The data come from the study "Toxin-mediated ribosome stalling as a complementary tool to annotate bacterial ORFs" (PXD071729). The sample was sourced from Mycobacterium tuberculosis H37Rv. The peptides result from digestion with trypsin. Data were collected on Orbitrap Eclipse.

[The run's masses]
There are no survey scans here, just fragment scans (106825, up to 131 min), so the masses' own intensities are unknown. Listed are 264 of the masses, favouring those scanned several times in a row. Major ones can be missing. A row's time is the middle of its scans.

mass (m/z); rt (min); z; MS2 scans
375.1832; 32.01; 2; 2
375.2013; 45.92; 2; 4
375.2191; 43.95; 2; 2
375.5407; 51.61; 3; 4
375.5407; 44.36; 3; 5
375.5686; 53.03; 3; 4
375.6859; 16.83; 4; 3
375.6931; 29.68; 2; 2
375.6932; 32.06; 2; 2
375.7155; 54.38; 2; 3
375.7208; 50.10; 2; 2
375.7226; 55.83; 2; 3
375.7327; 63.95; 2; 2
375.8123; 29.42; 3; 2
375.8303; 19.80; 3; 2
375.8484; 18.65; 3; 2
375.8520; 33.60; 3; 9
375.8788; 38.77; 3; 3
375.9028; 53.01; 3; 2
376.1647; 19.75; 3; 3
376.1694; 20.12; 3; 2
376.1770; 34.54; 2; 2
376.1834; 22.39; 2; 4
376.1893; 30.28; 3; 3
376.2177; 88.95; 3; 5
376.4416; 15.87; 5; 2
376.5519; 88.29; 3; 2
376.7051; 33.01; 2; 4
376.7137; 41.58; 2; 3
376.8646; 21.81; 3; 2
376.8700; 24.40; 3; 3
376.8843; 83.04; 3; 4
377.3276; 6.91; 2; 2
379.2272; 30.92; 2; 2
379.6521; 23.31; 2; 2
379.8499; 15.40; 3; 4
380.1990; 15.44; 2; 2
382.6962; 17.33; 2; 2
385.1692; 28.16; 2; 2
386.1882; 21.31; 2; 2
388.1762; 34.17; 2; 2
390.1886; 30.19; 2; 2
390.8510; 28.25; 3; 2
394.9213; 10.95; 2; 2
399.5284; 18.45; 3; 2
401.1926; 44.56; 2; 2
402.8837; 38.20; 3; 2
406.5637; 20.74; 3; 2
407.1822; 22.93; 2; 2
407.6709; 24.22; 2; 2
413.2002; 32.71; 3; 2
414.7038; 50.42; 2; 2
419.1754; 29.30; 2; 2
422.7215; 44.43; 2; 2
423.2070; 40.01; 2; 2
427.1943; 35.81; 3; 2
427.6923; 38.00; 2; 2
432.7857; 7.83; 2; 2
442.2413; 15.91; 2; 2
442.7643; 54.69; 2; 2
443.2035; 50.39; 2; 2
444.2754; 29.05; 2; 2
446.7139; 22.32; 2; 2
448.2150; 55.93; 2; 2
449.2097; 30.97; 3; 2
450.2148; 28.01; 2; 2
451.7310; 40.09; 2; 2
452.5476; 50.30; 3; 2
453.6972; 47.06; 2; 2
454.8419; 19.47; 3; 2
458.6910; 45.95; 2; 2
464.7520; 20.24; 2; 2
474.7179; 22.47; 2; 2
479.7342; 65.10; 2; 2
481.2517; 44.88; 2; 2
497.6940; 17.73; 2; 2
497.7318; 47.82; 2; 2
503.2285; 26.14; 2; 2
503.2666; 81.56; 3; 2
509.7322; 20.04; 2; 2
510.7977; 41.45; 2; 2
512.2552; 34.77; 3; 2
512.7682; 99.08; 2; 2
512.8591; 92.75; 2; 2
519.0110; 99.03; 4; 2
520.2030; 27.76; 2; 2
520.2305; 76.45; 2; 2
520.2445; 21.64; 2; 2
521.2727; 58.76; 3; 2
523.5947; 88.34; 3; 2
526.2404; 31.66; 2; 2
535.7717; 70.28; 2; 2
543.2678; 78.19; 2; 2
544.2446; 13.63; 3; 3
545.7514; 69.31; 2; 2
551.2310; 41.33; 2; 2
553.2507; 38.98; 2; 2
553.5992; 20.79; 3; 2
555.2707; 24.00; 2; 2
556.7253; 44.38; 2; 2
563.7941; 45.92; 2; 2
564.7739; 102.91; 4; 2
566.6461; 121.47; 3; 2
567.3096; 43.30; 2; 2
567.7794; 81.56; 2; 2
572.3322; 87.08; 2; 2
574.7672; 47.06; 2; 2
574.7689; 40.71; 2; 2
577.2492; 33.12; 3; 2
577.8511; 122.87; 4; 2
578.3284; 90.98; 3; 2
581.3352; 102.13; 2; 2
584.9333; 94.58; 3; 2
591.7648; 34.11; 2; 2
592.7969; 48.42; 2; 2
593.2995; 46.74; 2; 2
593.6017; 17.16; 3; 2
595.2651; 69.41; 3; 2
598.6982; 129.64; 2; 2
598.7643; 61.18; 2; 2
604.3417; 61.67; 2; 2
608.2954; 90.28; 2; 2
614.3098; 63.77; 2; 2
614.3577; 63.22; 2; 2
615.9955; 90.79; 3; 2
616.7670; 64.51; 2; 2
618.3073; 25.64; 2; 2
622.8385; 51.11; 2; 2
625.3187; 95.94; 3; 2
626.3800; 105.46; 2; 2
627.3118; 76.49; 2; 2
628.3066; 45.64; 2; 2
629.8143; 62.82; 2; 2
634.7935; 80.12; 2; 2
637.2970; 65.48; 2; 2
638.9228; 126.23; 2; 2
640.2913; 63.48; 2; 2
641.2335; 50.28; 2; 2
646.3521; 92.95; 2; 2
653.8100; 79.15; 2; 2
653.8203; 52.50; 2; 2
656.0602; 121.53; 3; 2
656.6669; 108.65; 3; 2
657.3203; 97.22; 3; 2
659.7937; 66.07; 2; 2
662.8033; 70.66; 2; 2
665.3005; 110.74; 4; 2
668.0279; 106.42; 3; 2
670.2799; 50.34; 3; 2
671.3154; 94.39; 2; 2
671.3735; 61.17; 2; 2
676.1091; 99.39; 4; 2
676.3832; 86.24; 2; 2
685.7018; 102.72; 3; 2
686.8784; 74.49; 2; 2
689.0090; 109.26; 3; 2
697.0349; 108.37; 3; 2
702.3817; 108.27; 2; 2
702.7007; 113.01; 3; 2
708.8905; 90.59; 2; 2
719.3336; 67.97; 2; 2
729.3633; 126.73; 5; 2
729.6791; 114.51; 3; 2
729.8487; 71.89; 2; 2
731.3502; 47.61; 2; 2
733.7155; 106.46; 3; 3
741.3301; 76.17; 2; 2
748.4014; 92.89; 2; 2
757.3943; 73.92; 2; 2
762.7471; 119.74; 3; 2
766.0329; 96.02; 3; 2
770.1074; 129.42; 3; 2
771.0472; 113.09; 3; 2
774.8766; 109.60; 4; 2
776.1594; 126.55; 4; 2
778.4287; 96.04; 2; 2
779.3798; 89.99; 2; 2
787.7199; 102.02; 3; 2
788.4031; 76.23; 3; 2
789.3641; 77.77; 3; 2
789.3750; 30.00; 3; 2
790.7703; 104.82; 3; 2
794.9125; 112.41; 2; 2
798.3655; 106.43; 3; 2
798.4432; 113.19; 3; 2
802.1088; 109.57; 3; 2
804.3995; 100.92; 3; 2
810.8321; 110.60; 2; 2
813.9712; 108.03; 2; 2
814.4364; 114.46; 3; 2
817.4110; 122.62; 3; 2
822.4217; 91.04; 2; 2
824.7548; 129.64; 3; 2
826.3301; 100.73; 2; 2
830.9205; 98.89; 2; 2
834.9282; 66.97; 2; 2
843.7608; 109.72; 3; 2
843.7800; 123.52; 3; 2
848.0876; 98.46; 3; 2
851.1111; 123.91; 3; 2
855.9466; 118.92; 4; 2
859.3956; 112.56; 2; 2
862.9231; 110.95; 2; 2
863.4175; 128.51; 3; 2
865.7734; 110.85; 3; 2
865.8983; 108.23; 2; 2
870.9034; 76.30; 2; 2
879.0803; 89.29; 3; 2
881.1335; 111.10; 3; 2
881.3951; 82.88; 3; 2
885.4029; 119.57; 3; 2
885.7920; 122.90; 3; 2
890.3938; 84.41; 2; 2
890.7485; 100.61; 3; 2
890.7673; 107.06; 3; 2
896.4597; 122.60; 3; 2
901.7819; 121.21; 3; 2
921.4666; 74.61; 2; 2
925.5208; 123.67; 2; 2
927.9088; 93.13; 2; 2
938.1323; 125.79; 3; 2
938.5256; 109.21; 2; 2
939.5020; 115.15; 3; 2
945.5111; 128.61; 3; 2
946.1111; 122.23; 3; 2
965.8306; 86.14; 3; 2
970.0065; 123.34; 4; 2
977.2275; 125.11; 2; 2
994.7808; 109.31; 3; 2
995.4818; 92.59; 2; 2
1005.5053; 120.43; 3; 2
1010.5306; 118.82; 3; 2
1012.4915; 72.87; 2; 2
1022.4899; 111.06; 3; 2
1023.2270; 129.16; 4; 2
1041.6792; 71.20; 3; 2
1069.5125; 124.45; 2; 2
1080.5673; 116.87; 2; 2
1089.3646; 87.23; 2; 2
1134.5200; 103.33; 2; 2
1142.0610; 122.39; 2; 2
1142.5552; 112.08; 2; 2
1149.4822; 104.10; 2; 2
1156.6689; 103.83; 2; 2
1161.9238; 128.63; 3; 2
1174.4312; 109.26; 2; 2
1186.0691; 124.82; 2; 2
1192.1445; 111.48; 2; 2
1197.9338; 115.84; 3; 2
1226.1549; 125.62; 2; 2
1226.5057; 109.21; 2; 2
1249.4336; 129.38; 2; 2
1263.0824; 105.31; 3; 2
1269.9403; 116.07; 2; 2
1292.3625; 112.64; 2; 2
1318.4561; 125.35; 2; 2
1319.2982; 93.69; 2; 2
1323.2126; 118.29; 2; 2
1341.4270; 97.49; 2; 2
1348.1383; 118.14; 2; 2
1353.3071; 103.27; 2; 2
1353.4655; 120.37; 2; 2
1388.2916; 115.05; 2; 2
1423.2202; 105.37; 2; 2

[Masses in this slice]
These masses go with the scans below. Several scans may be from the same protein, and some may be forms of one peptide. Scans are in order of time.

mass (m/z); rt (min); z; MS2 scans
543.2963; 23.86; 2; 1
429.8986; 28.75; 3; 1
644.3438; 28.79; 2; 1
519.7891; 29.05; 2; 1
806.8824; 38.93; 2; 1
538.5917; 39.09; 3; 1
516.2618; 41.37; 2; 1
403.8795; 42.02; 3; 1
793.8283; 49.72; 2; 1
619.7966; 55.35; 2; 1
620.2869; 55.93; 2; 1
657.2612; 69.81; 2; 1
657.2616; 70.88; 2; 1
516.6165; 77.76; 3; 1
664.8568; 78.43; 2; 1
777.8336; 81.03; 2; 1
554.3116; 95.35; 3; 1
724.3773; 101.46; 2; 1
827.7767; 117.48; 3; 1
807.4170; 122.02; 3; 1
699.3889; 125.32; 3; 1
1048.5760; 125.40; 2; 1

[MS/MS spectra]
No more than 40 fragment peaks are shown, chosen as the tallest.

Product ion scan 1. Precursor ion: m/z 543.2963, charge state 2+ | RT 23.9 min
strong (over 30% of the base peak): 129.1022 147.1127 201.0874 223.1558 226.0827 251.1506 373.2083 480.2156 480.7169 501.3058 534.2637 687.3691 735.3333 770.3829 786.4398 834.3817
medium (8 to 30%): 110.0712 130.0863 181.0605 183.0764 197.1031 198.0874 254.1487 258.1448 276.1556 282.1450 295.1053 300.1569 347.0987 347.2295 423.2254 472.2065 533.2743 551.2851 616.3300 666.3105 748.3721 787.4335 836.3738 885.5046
Explained peaks:
m/z 687.3691: y6
m/z 786.4398: y7
m/z 147.1127: y1
m/z 201.0874: b2
m/z 373.2083: y3
m/z 129.1022: y1-H2O
m/z 501.3058: y4
m/z 258.1448: y2-H2O
m/z 300.1569: b3
m/z 130.0863: y1-NH3
m/z 885.5046: y8
m/z 276.1556: y2
m/z 616.3300: y5
m/z 183.0764: b2-H2O
m/z 282.1450: b3-H2O
Possible peptides:
- EAVVADKPEK [99%]
Source protein: Chaperonin GroEL 2 (groEL2, P9WPE7)

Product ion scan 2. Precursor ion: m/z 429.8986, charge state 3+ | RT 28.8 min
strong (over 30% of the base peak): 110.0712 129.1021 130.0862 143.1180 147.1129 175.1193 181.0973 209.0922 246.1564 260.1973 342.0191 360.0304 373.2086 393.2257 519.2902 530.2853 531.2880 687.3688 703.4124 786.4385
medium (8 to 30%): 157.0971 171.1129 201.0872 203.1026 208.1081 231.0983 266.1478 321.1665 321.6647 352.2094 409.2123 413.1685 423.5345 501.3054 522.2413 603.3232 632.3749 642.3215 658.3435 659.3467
Compared with scan 1, this peptide measures about 202.10 Da heavier. The peaks in common include that scan's y1, y3, y4, y6 and y7.
Explained peaks:
m/z 129.1021: y1-H2O
m/z 147.1129: y1
m/z 130.0862: y1-NH3
m/z 373.2086: y3
m/z 687.3688: y6
m/z 786.4385: y7
m/z 501.3054: y4
m/z 203.1026: b2
Possible peptides:
- TTEAVVADKPEK [99%]
Source protein: Chaperonin GroEL 2 (groEL2, P9WPE7)

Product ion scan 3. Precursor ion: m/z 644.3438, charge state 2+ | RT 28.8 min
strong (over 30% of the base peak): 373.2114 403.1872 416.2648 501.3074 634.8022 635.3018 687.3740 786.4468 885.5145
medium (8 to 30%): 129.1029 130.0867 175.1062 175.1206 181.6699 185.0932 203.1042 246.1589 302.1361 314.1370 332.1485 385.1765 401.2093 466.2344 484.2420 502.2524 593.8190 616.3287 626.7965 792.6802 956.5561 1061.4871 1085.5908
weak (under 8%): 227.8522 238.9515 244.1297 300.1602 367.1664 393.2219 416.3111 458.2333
The same neutral mass as scan 2, in a different charge state and at about the same time. The peaks in common include that scan's b2, y3, y4, y6 and y7.
Explained peaks:
m/z 786.4468: y7
m/z 687.3740: y6
m/z 885.5145: y8
m/z 373.2114: y3
m/z 403.1872: b4
m/z 501.3074: y4
m/z 1085.5908: y10
m/z 314.1370: b3-H2O
m/z 956.5561: y9
m/z 185.0932: b2-H2O
m/z 385.1765: b4-H2O
m/z 332.1485: b3
m/z 203.1042: b2
m/z 130.0867: y1-NH3
m/z 502.2524: b5
m/z 302.1361: int TEA
m/z 175.1062: a2
m/z 129.1029: y1-H2O
m/z 616.3287: y5
m/z 593.8190: y11++
m/z 484.2420: b5-H2O
m/z 401.2093: int TEAV
m/z 244.1297: int DK
m/z 300.1602: int EAV
Possible peptides:
- TTEAVVADKPEK [99%]
Source protein: Chaperonin GroEL 2 (groEL2, P9WPE7)

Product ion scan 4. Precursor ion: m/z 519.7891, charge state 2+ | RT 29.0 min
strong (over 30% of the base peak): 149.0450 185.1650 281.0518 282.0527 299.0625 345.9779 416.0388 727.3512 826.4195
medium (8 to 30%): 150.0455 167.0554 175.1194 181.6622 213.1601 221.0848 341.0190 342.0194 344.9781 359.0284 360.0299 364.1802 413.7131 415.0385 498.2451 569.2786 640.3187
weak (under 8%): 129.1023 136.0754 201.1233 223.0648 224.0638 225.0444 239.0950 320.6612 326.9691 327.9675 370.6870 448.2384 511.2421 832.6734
Explained peaks:
m/z 826.4195: y8
m/z 727.3512: y7
m/z 185.1650: a2
m/z 213.1601: b2
m/z 175.1194: y1
m/z 640.3187: y6
m/z 413.7131: y8++
m/z 569.2786: y5
m/z 364.1802: y7++
m/z 498.2451: y4
m/z 320.6612: y6++
Possible peptides:
- VIVSAAHADR [99%]
Source protein: UPF0603 protein Rv2345 (Rv2345, P9WFJ5)

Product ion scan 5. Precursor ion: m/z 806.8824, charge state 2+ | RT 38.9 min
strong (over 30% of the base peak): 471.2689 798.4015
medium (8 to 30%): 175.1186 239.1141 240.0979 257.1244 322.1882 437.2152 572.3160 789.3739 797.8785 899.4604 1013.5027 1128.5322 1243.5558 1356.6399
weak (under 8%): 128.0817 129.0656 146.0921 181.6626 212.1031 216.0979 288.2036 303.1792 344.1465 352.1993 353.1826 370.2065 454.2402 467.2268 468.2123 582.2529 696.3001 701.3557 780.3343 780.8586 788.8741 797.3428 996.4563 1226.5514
Explained peaks:
m/z 798.4015: y7
m/z 471.2689: y4
m/z 797.8785: p-H2O++
m/z 240.0979: b2-NH3
m/z 572.3160: y5
m/z 1243.5558: y11
m/z 1356.6399: y12
m/z 1013.5027: y9
m/z 899.4604: y8
m/z 257.1244: b2
m/z 175.1186: y1
m/z 1128.5322: y10
m/z 239.1141: b2-H2O
m/z 353.1826: b3-NH3
m/z 467.2268: b4-H2O
m/z 344.1465: int LDD
m/z 582.2529: b5-H2O
m/z 468.2123: b4-NH3
m/z 454.2402: y4-NH3
m/z 352.1993: b3-H2O
m/z 701.3557: y6
m/z 797.3428: b7-H2O
m/z 696.3001: b6-H2O
m/z 370.2065: b3
m/z 216.0979: int NT
m/z 303.1792: y2
Possible peptides:
- QQLDDNTPETPAQR [99%]
Source protein: UPF0603 protein Rv2345 (Rv2345, P9WFJ5)

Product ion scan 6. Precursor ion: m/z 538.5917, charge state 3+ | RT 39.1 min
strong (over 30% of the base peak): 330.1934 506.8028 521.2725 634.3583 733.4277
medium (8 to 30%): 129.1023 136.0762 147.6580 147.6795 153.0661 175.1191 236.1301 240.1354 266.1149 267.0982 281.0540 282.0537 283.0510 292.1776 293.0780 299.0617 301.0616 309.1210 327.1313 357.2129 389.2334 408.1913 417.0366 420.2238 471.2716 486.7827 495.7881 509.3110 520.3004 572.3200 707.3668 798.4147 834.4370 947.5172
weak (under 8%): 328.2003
Explained peaks:
m/z 798.4147: y7
m/z 175.1191: y1
m/z 471.2716: y4
m/z 572.3200: y5
Possible peptides:
- QQLDDNTPETPAQR selected as M+1 [75%]
Source protein: UPF0603 protein Rv2345 (Rv2345, P9WFJ5), if the peptide is right

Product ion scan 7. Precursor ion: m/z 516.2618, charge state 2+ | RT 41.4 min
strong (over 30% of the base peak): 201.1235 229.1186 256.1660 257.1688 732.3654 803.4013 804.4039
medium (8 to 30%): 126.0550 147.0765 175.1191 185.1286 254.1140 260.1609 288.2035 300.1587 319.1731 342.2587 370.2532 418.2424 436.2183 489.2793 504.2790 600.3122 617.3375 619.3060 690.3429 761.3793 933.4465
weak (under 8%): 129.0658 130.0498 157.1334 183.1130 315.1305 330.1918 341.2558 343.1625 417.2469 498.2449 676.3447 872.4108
Explained peaks:
m/z 201.1235: a2
m/z 803.4013: y8
m/z 229.1186: b2
m/z 732.3654: y7
m/z 489.2793: y5
m/z 617.3375: y6
m/z 418.2424: y4
m/z 319.1731: y3
m/z 175.1191: y1
m/z 185.1286: int LA
m/z 600.3122: y6-NH3
m/z 300.1587: b3
m/z 157.1334: int LA-CO
m/z 315.1305: int ADQ
Possible peptides:
- DLADQAVSGR [99%]
Source protein: UPF0603 protein Rv2345 (Rv2345, P9WFJ5)

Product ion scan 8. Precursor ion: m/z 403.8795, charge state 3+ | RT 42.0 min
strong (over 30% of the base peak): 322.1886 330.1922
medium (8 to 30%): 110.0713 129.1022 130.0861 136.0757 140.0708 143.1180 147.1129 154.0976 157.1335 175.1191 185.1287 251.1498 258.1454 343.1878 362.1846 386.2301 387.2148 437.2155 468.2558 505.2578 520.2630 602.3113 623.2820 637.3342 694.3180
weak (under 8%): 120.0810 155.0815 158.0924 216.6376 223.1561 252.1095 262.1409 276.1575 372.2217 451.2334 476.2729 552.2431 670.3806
Explained peaks:
m/z 175.1191: y1
m/z 143.1180: a2
m/z 136.0757: imm Y
m/z 258.1454: b3
m/z 520.2630: y8++
m/z 158.0924: y1-NH3
m/z 216.6376: y3++
Possible peptides:
- AVSEYIDTRR [90%]
Source protein: UPF0603 protein Rv2345 (Rv2345, P9WFJ5)
Looks chimeric with: LAADDFR [z=2] - b2 185.1287, y2 322.1886, y3 437.2155, y4 552.2431, y5 623.2820, y6 694.3180

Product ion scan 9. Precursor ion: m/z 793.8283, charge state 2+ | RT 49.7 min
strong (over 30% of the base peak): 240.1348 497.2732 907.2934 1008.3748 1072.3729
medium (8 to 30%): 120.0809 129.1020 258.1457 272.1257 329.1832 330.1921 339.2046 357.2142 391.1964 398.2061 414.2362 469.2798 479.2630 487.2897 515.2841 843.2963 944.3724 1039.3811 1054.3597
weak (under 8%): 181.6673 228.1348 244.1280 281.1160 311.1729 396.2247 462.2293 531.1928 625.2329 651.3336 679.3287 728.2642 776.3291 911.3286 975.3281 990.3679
Explained peaks:
m/z 1072.3729: y11
m/z 1008.3748: y11-CH4SO
m/z 497.2732: b5-H2O
m/z 240.1348: b2-H2O
m/z 515.2841: b5
m/z 258.1457: b2
m/z 487.2897: a5
m/z 398.2061: b4-H2O
m/z 120.0809: imm F
m/z 1054.3597: y11-H2O
m/z 329.1832: b3
m/z 531.1928: int PGGGDM[Oxidation]
m/z 311.1729: b3-H2O
m/z 281.1160: y2
m/z 911.3286: y10-CH4SO
m/z 975.3281: y10
m/z 625.2329: y6-CH4SO
Possible peptides:
- EKASVPGGGDM[Oxidation]GGM[Oxidation]DF [90%]
Source protein: Chaperonin GroEL 2 (groEL2, P9WPE7)

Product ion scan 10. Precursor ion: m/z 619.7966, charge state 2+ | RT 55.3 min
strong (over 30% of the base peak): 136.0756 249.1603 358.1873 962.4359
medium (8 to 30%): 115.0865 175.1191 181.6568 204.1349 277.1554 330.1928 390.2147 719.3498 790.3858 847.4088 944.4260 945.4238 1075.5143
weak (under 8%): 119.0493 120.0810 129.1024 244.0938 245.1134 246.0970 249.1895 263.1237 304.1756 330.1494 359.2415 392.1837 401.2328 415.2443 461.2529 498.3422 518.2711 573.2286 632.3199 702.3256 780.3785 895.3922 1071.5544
Explained peaks:
m/z 249.1603: a2
m/z 962.4359: y10
m/z 136.0756: imm Y
m/z 847.4088: y9
m/z 390.2147: y3
m/z 719.3498: y7
m/z 277.1554: b2
m/z 1075.5143: y11
m/z 945.4238: y10-H2O iso1
m/z 204.1349: y2
m/z 944.4260: y10-H2O
m/z 790.3858: y8
m/z 632.3199: y6
m/z 461.2529: y4
m/z 129.1024: y1-H2O
m/z 392.1837: b3
m/z 518.2711: y5
m/z 244.0938: int DGA
m/z 702.3256: y7-NH3
Possible peptides:
- YLDGASNGAWGK [99%]
Source protein: Phosphate-binding protein PstS 2 (pstS2, P9WGT9)

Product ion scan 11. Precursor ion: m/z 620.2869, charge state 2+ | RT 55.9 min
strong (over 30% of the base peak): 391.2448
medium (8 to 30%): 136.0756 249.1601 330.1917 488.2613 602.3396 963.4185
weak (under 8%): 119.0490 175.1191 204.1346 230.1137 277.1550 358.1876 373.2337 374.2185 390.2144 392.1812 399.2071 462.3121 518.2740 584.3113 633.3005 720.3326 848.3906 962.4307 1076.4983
Against scan 10, the neutral mass is about 0.98 Da heavier. The peaks in common include scan 10's b2, b3, y2, y3 and y5. Shifted by that mass: that scan's y6 to 633.3005, y7 to 720.3326, y9 to 848.3906, y10 to 963.4185, y11 to 1076.4983.
Explained peaks:
m/z 249.1601: a2
m/z 136.0756: imm Y
m/z 963.4185: y10
m/z 848.3906: y9
m/z 720.3326: y7
m/z 518.2740: y5
m/z 390.2144: y3
m/z 633.3005: y6
m/z 204.1346: y2
m/z 277.1550: b2
m/z 1076.4983: y11
m/z 392.1812: b3
Possible peptides:
- YLDGASN[Deamidated]GAWGK [99%]
Source protein: Phosphate-binding protein PstS 2 (pstS2, P9WGT9)

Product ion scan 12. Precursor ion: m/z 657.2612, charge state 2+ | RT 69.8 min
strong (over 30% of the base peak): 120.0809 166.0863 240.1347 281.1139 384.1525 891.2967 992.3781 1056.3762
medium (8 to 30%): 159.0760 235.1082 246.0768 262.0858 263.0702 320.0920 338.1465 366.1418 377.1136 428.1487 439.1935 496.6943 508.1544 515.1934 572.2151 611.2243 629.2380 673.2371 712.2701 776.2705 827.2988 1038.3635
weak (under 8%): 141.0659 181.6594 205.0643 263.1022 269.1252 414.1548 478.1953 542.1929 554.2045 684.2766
Explained peaks:
m/z 1056.3762: y11
m/z 992.3781: y11-CH4SO
m/z 240.1347: b3-H2O
m/z 384.1525: int PGGGD
m/z 281.1139: y2
m/z 120.0809: imm F
m/z 166.0863: y1
m/z 377.1136: int GGM[Oxidation]D
m/z 515.1934: int PGGGDM
m/z 673.2371: y6
m/z 320.0920: int GM[Oxidation]D
m/z 428.1487: y3
m/z 159.0760: b2
m/z 263.0702: int M[Oxidation]D
m/z 1038.3635: y11-H2O
m/z 262.0858: int GGM[Oxidation]
m/z 542.1929: y5
m/z 478.1953: y5-CH4SO
m/z 263.1022: y2-H2O
m/z 205.0643: int GM[Oxidation]
m/z 269.1252: int PGGG
m/z 141.0659: b2-H2O
Possible peptides:
- ASVPGGGDMGGM[Oxidation]DF [95%]
- ASVPGGGDM[Oxidation]GGMDF [5%]
Too few site-determining ions to place the modification firmly.
Source protein: Chaperonin GroEL 2 (groEL2, P9WPE7)

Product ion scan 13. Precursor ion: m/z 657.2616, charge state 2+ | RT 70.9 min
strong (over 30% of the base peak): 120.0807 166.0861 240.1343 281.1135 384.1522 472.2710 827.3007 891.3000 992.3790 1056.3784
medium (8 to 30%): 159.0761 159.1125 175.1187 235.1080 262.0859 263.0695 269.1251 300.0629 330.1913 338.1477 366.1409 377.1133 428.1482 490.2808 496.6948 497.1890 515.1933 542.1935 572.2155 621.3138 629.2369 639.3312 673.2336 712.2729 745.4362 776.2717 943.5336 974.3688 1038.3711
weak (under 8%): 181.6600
The same precursor as scan 12. Recurring here: that scan's b2, y1, y2, y3, y5, y6 and y11.
Explained peaks:
m/z 1056.3784: y11
m/z 992.3790: y11-CH4SO
m/z 240.1343: b3-H2O
m/z 384.1522: int PGGGD
m/z 120.0807: imm F
m/z 281.1135: y2
m/z 166.0861: y1
m/z 377.1133: int GGM[Oxidation]D
m/z 515.1933: int PGGGDM
m/z 159.0761: b2
m/z 673.2336: y6
m/z 262.0859: int GGM[Oxidation]
m/z 269.1251: int PGGG
m/z 428.1482: y3
m/z 1038.3711: y11-H2O
m/z 542.1935: y5
Possible peptides:
- ASVPGGGDMGGM[Oxidation]DF [95%]
Source protein: Chaperonin GroEL 2 (groEL2, P9WPE7)

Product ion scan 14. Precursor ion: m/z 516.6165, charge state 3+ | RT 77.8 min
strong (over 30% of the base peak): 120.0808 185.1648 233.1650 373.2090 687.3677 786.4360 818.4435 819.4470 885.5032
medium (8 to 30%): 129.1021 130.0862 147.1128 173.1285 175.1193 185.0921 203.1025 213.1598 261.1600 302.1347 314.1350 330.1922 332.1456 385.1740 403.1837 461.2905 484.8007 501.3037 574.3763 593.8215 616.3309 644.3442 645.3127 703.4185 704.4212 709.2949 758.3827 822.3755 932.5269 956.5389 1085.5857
Relative to scan 2, this peptide measures about 260.15 Da heavier. Shared peaks include that scan's y1, y3, y4, y6 and y7.
Explained peaks:
m/z 120.0808: imm F
m/z 233.1650: a2
m/z 786.4360: y7
m/z 687.3677: y6
m/z 373.2090: y3
m/z 885.5032: y8
m/z 501.3037: y4
m/z 956.5389: y9
m/z 644.3442: y12++
m/z 129.1021: y1-H2O
m/z 403.1837: int TTEA
m/z 203.1025: int TT
m/z 185.0921: int TT-H2O
m/z 1085.5857: y10
m/z 616.3309: y5
m/z 261.1600: b2
m/z 314.1350: int TTE-H2O
m/z 130.0862: y1-NH3
m/z 302.1347: int TEA
m/z 332.1456: int TTE
m/z 593.8215: y11++
m/z 147.1128: y1
Possible peptides:
- FLTTEAVVADKPEK [99%]
Source protein: Chaperonin GroEL 2 (groEL2, P9WPE7)

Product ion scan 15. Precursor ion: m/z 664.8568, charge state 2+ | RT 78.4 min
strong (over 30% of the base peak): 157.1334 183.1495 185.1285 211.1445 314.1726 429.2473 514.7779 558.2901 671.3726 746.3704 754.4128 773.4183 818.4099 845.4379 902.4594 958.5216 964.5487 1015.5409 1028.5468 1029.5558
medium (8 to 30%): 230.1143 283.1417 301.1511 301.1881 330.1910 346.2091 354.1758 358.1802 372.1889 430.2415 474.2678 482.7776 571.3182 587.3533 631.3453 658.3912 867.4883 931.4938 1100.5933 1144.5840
Explained peaks: -
Possible peptides: none found
Several fragments fit a peptide of similar m/z: ADIPIM[Oxidation]LGAEGPK [z=2] - y3 301.1881, y6 558.2901, y7 671.3726, y8 818.4099, y9 931.4938, y10 1028.5468

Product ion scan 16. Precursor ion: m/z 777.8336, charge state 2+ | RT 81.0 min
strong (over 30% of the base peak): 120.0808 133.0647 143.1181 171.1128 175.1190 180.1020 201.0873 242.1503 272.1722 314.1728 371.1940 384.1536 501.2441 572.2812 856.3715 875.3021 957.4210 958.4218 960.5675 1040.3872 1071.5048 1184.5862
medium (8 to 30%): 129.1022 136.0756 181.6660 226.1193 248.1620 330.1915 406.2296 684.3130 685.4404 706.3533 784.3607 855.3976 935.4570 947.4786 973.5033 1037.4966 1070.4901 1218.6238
Explained peaks:
m/z 120.0808: imm F
m/z 1040.3872: y11
Possible peptides:
- EKASVPGGGDMGGMDF [60%]
Source protein: Chaperonin GroEL 2 (groEL2, P9WPE7), if the peptide is right
Looks chimeric with: AVAELLTGDYDSATK [z=2] - b2 171.1128, b3 242.1503, y2 248.1620, b4 371.1940, y4 406.2296, y8 856.3715, y9 957.4210

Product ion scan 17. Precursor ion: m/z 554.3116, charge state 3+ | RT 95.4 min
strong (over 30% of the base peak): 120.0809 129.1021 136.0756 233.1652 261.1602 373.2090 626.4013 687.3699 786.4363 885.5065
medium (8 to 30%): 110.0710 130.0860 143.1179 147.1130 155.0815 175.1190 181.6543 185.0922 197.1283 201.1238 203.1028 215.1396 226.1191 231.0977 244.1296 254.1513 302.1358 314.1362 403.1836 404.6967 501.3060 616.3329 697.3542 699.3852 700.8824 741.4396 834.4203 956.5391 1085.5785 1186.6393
Against scan 14, the neutral mass is about 113.09 Da heavier. The peaks in common include that scan's y3, y4, y5, y6, y7, y8, y9 and y10. Moved by the same mass, divided by the ion's charge: scan 14's y12++ to 700.8824 (y13++ here).
Explained peaks:
m/z 233.1652: a2
m/z 120.0809: imm F
m/z 786.4363: y7
m/z 373.2090: y3
m/z 687.3699: y6
m/z 261.1602: b2
m/z 129.1021: y1-H2O
m/z 885.5065: y8
m/z 956.5391: y9
m/z 501.3060: y4
m/z 197.1283: int LT-H2O
m/z 616.3329: y5
m/z 302.1358: int TEA
m/z 403.1836: int TTEA
m/z 1085.5785: y10
m/z 215.1396: int LT
m/z 244.1296: int DK
m/z 185.0922: int TT-H2O
m/z 147.1130: y1
m/z 1186.6393: y11
m/z 203.1028: int TT
m/z 231.0977: int TE
m/z 700.8824: y13++
m/z 130.0860: y1-NH3
Possible peptides:
- LFLTTEAVVADKPEK [99%]
Source protein: Chaperonin GroEL 2 (groEL2, P9WPE7)

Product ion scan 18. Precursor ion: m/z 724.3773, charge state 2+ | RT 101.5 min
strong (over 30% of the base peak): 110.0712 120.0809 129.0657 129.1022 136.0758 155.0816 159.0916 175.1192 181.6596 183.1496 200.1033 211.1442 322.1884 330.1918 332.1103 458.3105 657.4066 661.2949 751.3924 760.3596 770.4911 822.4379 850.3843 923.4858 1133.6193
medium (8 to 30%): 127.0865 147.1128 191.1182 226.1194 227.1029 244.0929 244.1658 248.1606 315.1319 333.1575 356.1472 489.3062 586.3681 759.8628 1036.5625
Explained peaks:
m/z 923.4858: y8
m/z 120.0809: imm F
m/z 1133.6193: y10
m/z 822.4379: y7
m/z 129.1022: y1-H2O
m/z 129.0657: b2
m/z 751.3924: y6
m/z 200.1033: b3
m/z 315.1319: b4
m/z 147.1128: y1
m/z 248.1606: y2
m/z 489.3062: y4
m/z 1036.5625: y9
Possible peptides:
- GAADPLTAFDQLTK [99%]
Source protein: UPF0603 protein Rv2345 (Rv2345, P9WFJ5)

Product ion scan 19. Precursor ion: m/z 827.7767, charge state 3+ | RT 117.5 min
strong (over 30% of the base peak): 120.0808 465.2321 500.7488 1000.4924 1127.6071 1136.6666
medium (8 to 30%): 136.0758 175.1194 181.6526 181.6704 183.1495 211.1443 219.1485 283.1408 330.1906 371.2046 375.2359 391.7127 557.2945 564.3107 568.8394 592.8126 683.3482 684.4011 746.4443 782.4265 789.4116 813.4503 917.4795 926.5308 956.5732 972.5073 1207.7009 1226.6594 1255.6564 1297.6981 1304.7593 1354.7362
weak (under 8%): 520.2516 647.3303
Explained peaks:
m/z 1127.6071: y10
m/z 500.7488: b9++
m/z 120.0808: b2-NH3++
m/z 465.2321: b8++
m/z 1000.4924: b9
m/z 557.2945: b10++
m/z 592.8126: b11++
m/z 183.1495: int PL-CO
m/z 211.1443: int PL
m/z 391.7127: b7++
m/z 371.2046: b3
m/z 789.4116: y7
m/z 917.4795: y8
m/z 175.1194: y1
m/z 1255.6564: b12
m/z 1226.6594: y11
m/z 1354.7362: b13
m/z 683.3482: b6
m/z 782.4265: b7
m/z 375.2359: y3
m/z 564.3107: y10++
m/z 1297.6981: y12
Possible peptides:
- RVDPTNVM[Oxidation]ALAAVPLQALDDLSR [99%]
Source protein: UPF0603 protein Rv2345 (Rv2345, P9WFJ5)
Looks chimeric with: FGFPAPLLEPLAVER [z=2] - y7 813.4503, y8 926.5308, y10 1136.6666, y11 1207.7009, y12 1304.7593

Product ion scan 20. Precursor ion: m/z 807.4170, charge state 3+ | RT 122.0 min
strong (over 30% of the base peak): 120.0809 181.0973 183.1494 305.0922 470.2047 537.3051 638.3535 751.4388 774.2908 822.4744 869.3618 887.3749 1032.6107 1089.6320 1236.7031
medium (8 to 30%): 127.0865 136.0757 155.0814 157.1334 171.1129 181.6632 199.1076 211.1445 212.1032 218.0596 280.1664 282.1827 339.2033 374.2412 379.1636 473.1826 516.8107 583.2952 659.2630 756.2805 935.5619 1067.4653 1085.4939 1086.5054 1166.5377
Explained peaks:
m/z 822.4744: y7
m/z 1089.6320: y10
m/z 887.3749: b8
m/z 638.3535: y5
m/z 1032.6107: y9
m/z 183.1494: int LP-CO
m/z 1236.7031: y11
m/z 120.0809: imm F
m/z 470.2047: int PAWD
m/z 751.4388: y6
m/z 181.0973: int PT-H2O
m/z 774.2908: b7
m/z 305.0922: b3
m/z 537.3051: y4
m/z 869.3618: b8-H2O
m/z 1067.4653: b10-H2O
m/z 659.2630: b6
m/z 516.8107: y9++
m/z 935.5619: y8
m/z 473.1826: b5
m/z 374.2412: y3
m/z 756.2805: b7-H2O
m/z 171.1129: int PT-CO
m/z 199.1076: int PT
m/z 127.0865: int GP-CO
m/z 136.0757: imm Y
m/z 339.2033: int GPIA
m/z 211.1445: int LP
m/z 218.0596: b2
m/z 282.1827: int PIA
m/z 379.1636: int TYN
m/z 155.0814: int GP
m/z 1166.5377: b11-H2O
Possible peptides:
- C[Carbamidomethyl]GSPAWDLPTVFGPIAITYNIK [99%]
Source protein: Phosphate-binding protein PstS 2 (pstS2, P9WGT9)

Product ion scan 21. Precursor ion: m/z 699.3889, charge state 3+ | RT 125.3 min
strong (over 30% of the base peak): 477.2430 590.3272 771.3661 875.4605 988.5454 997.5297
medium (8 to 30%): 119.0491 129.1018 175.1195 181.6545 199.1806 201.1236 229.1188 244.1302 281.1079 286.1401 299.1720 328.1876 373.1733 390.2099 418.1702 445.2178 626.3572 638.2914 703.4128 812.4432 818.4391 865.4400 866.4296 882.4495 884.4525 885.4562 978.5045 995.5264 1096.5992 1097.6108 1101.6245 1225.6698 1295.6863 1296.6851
Explained peaks:
m/z 875.4605: y9
m/z 477.2430: y5
m/z 988.5454: y10
m/z 590.3272: y6
m/z 703.4128: y7
m/z 818.4391: y8
m/z 229.1188: int DL
m/z 201.1236: int LS
m/z 995.5264: b12
m/z 286.1401: int IGD
m/z 390.2099: y4
m/z 882.4495: b11
m/z 1101.6245: y11
m/z 978.5045: b12-NH3
m/z 638.2914: b8-NH3
m/z 175.1195: y1
Possible peptides:
- GGNNAGAILGGIIIGDLLSGGTR [90%]
Source protein: UPF0603 protein Rv2345 (Rv2345, P9WFJ5)
Looks chimeric with: SGVEVLDVAQVLLGSLDHDK [z=3] - b3 244.1302, b4 373.1733, y7 771.3661, y8 884.4525, y9 997.5297, y10 1096.5992

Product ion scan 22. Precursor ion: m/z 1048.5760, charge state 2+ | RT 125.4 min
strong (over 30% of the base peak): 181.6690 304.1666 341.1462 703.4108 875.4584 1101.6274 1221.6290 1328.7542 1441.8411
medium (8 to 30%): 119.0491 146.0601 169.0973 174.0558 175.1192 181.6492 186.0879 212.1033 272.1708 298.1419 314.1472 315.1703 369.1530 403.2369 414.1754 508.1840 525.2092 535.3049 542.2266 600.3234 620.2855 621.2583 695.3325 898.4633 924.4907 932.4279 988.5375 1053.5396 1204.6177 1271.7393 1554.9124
Same neutral mass as scan 21, at another charge and at about the same time. The peaks in common include scan 21's y1, y7, y9, y10 and y11.
Explained peaks:
m/z 1328.7542: y14
m/z 1441.8411: y15
m/z 703.4108: y7
m/z 1101.6274: y11
m/z 875.4584: y9
m/z 175.1192: y1
m/z 525.2092: b7-NH3
m/z 1271.7393: y13
m/z 1554.9124: y16
m/z 988.5375: y10
m/z 186.0879: int NA
m/z 414.1754: b5
m/z 542.2266: b7
m/z 314.1472: int NAGA
Possible peptides:
- GGNNAGAILGGIIIGDLLSGGTR [90%]
Source protein: UPF0603 protein Rv2345 (Rv2345, P9WFJ5)

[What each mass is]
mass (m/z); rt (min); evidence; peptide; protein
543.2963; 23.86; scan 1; EAVVADKPEK; groEL2
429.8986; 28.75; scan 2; TTEAVVADKPEK; groEL2
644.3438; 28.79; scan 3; TTEAVVADKPEK; groEL2
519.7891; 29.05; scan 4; VIVSAAHADR; Rv2345
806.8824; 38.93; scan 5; QQLDDNTPETPAQR; Rv2345
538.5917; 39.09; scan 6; QQLDDNTPETPAQR selected as M+1 (uncertain); Rv2345, if the peptide is right
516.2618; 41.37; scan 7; DLADQAVSGR; Rv2345
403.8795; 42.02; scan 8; AVSEYIDTRR; Rv2345
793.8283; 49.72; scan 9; EKASVPGGGDM[Oxidation]GGM[Oxidation]DF; groEL2
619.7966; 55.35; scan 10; YLDGASNGAWGK; pstS2
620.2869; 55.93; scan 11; YLDGASN[Deamidated]GAWGK; pstS2
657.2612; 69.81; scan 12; ASVPGGGDMGGM[Oxidation]DF (site uncertain); groEL2
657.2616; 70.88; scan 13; ASVPGGGDMGGM[Oxidation]DF; groEL2
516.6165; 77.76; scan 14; FLTTEAVVADKPEK; groEL2
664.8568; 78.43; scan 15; no label; -
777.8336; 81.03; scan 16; EKASVPGGGDMGGMDF (uncertain); groEL2, if the peptide is right
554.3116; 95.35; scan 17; LFLTTEAVVADKPEK; groEL2
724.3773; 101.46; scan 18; GAADPLTAFDQLTK; Rv2345
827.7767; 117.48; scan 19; RVDPTNVM[Oxidation]ALAAVPLQALDDLSR; Rv2345
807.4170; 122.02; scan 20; C[Carbamidomethyl]GSPAWDLPTVFGPIAITYNIK; pstS2
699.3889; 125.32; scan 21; GGNNAGAILGGIIIGDLLSGGTR; Rv2345
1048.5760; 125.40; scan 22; GGNNAGAILGGIIIGDLLSGGTR; Rv2345

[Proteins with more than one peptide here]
- Scans 1, 2, 3, 9, 12, 13, 14 and 17: 6 peptides of Chaperonin GroEL 2 (groEL2, P9WPE7). These scans cover residues 510-540 of its 540 residues. Scan 16 may belong here too.
- Scans 4, 5, 7, 8, 18, 19, 21 and 22: 7 peptides of UPF0603 protein Rv2345 (Rv2345, P9WFJ5). These scans cover residues 199-221, 272-285, 292-301, 383-392, 479-492, 531-540 and 605-627 of its 660 residues. Scan 6 may belong here too.
- Scans 10, 11 and 20: 2 peptides of Phosphate-binding protein PstS 2 (pstS2, P9WGT9). These scans cover residues 119-140 and 200-211 of its 370 residues.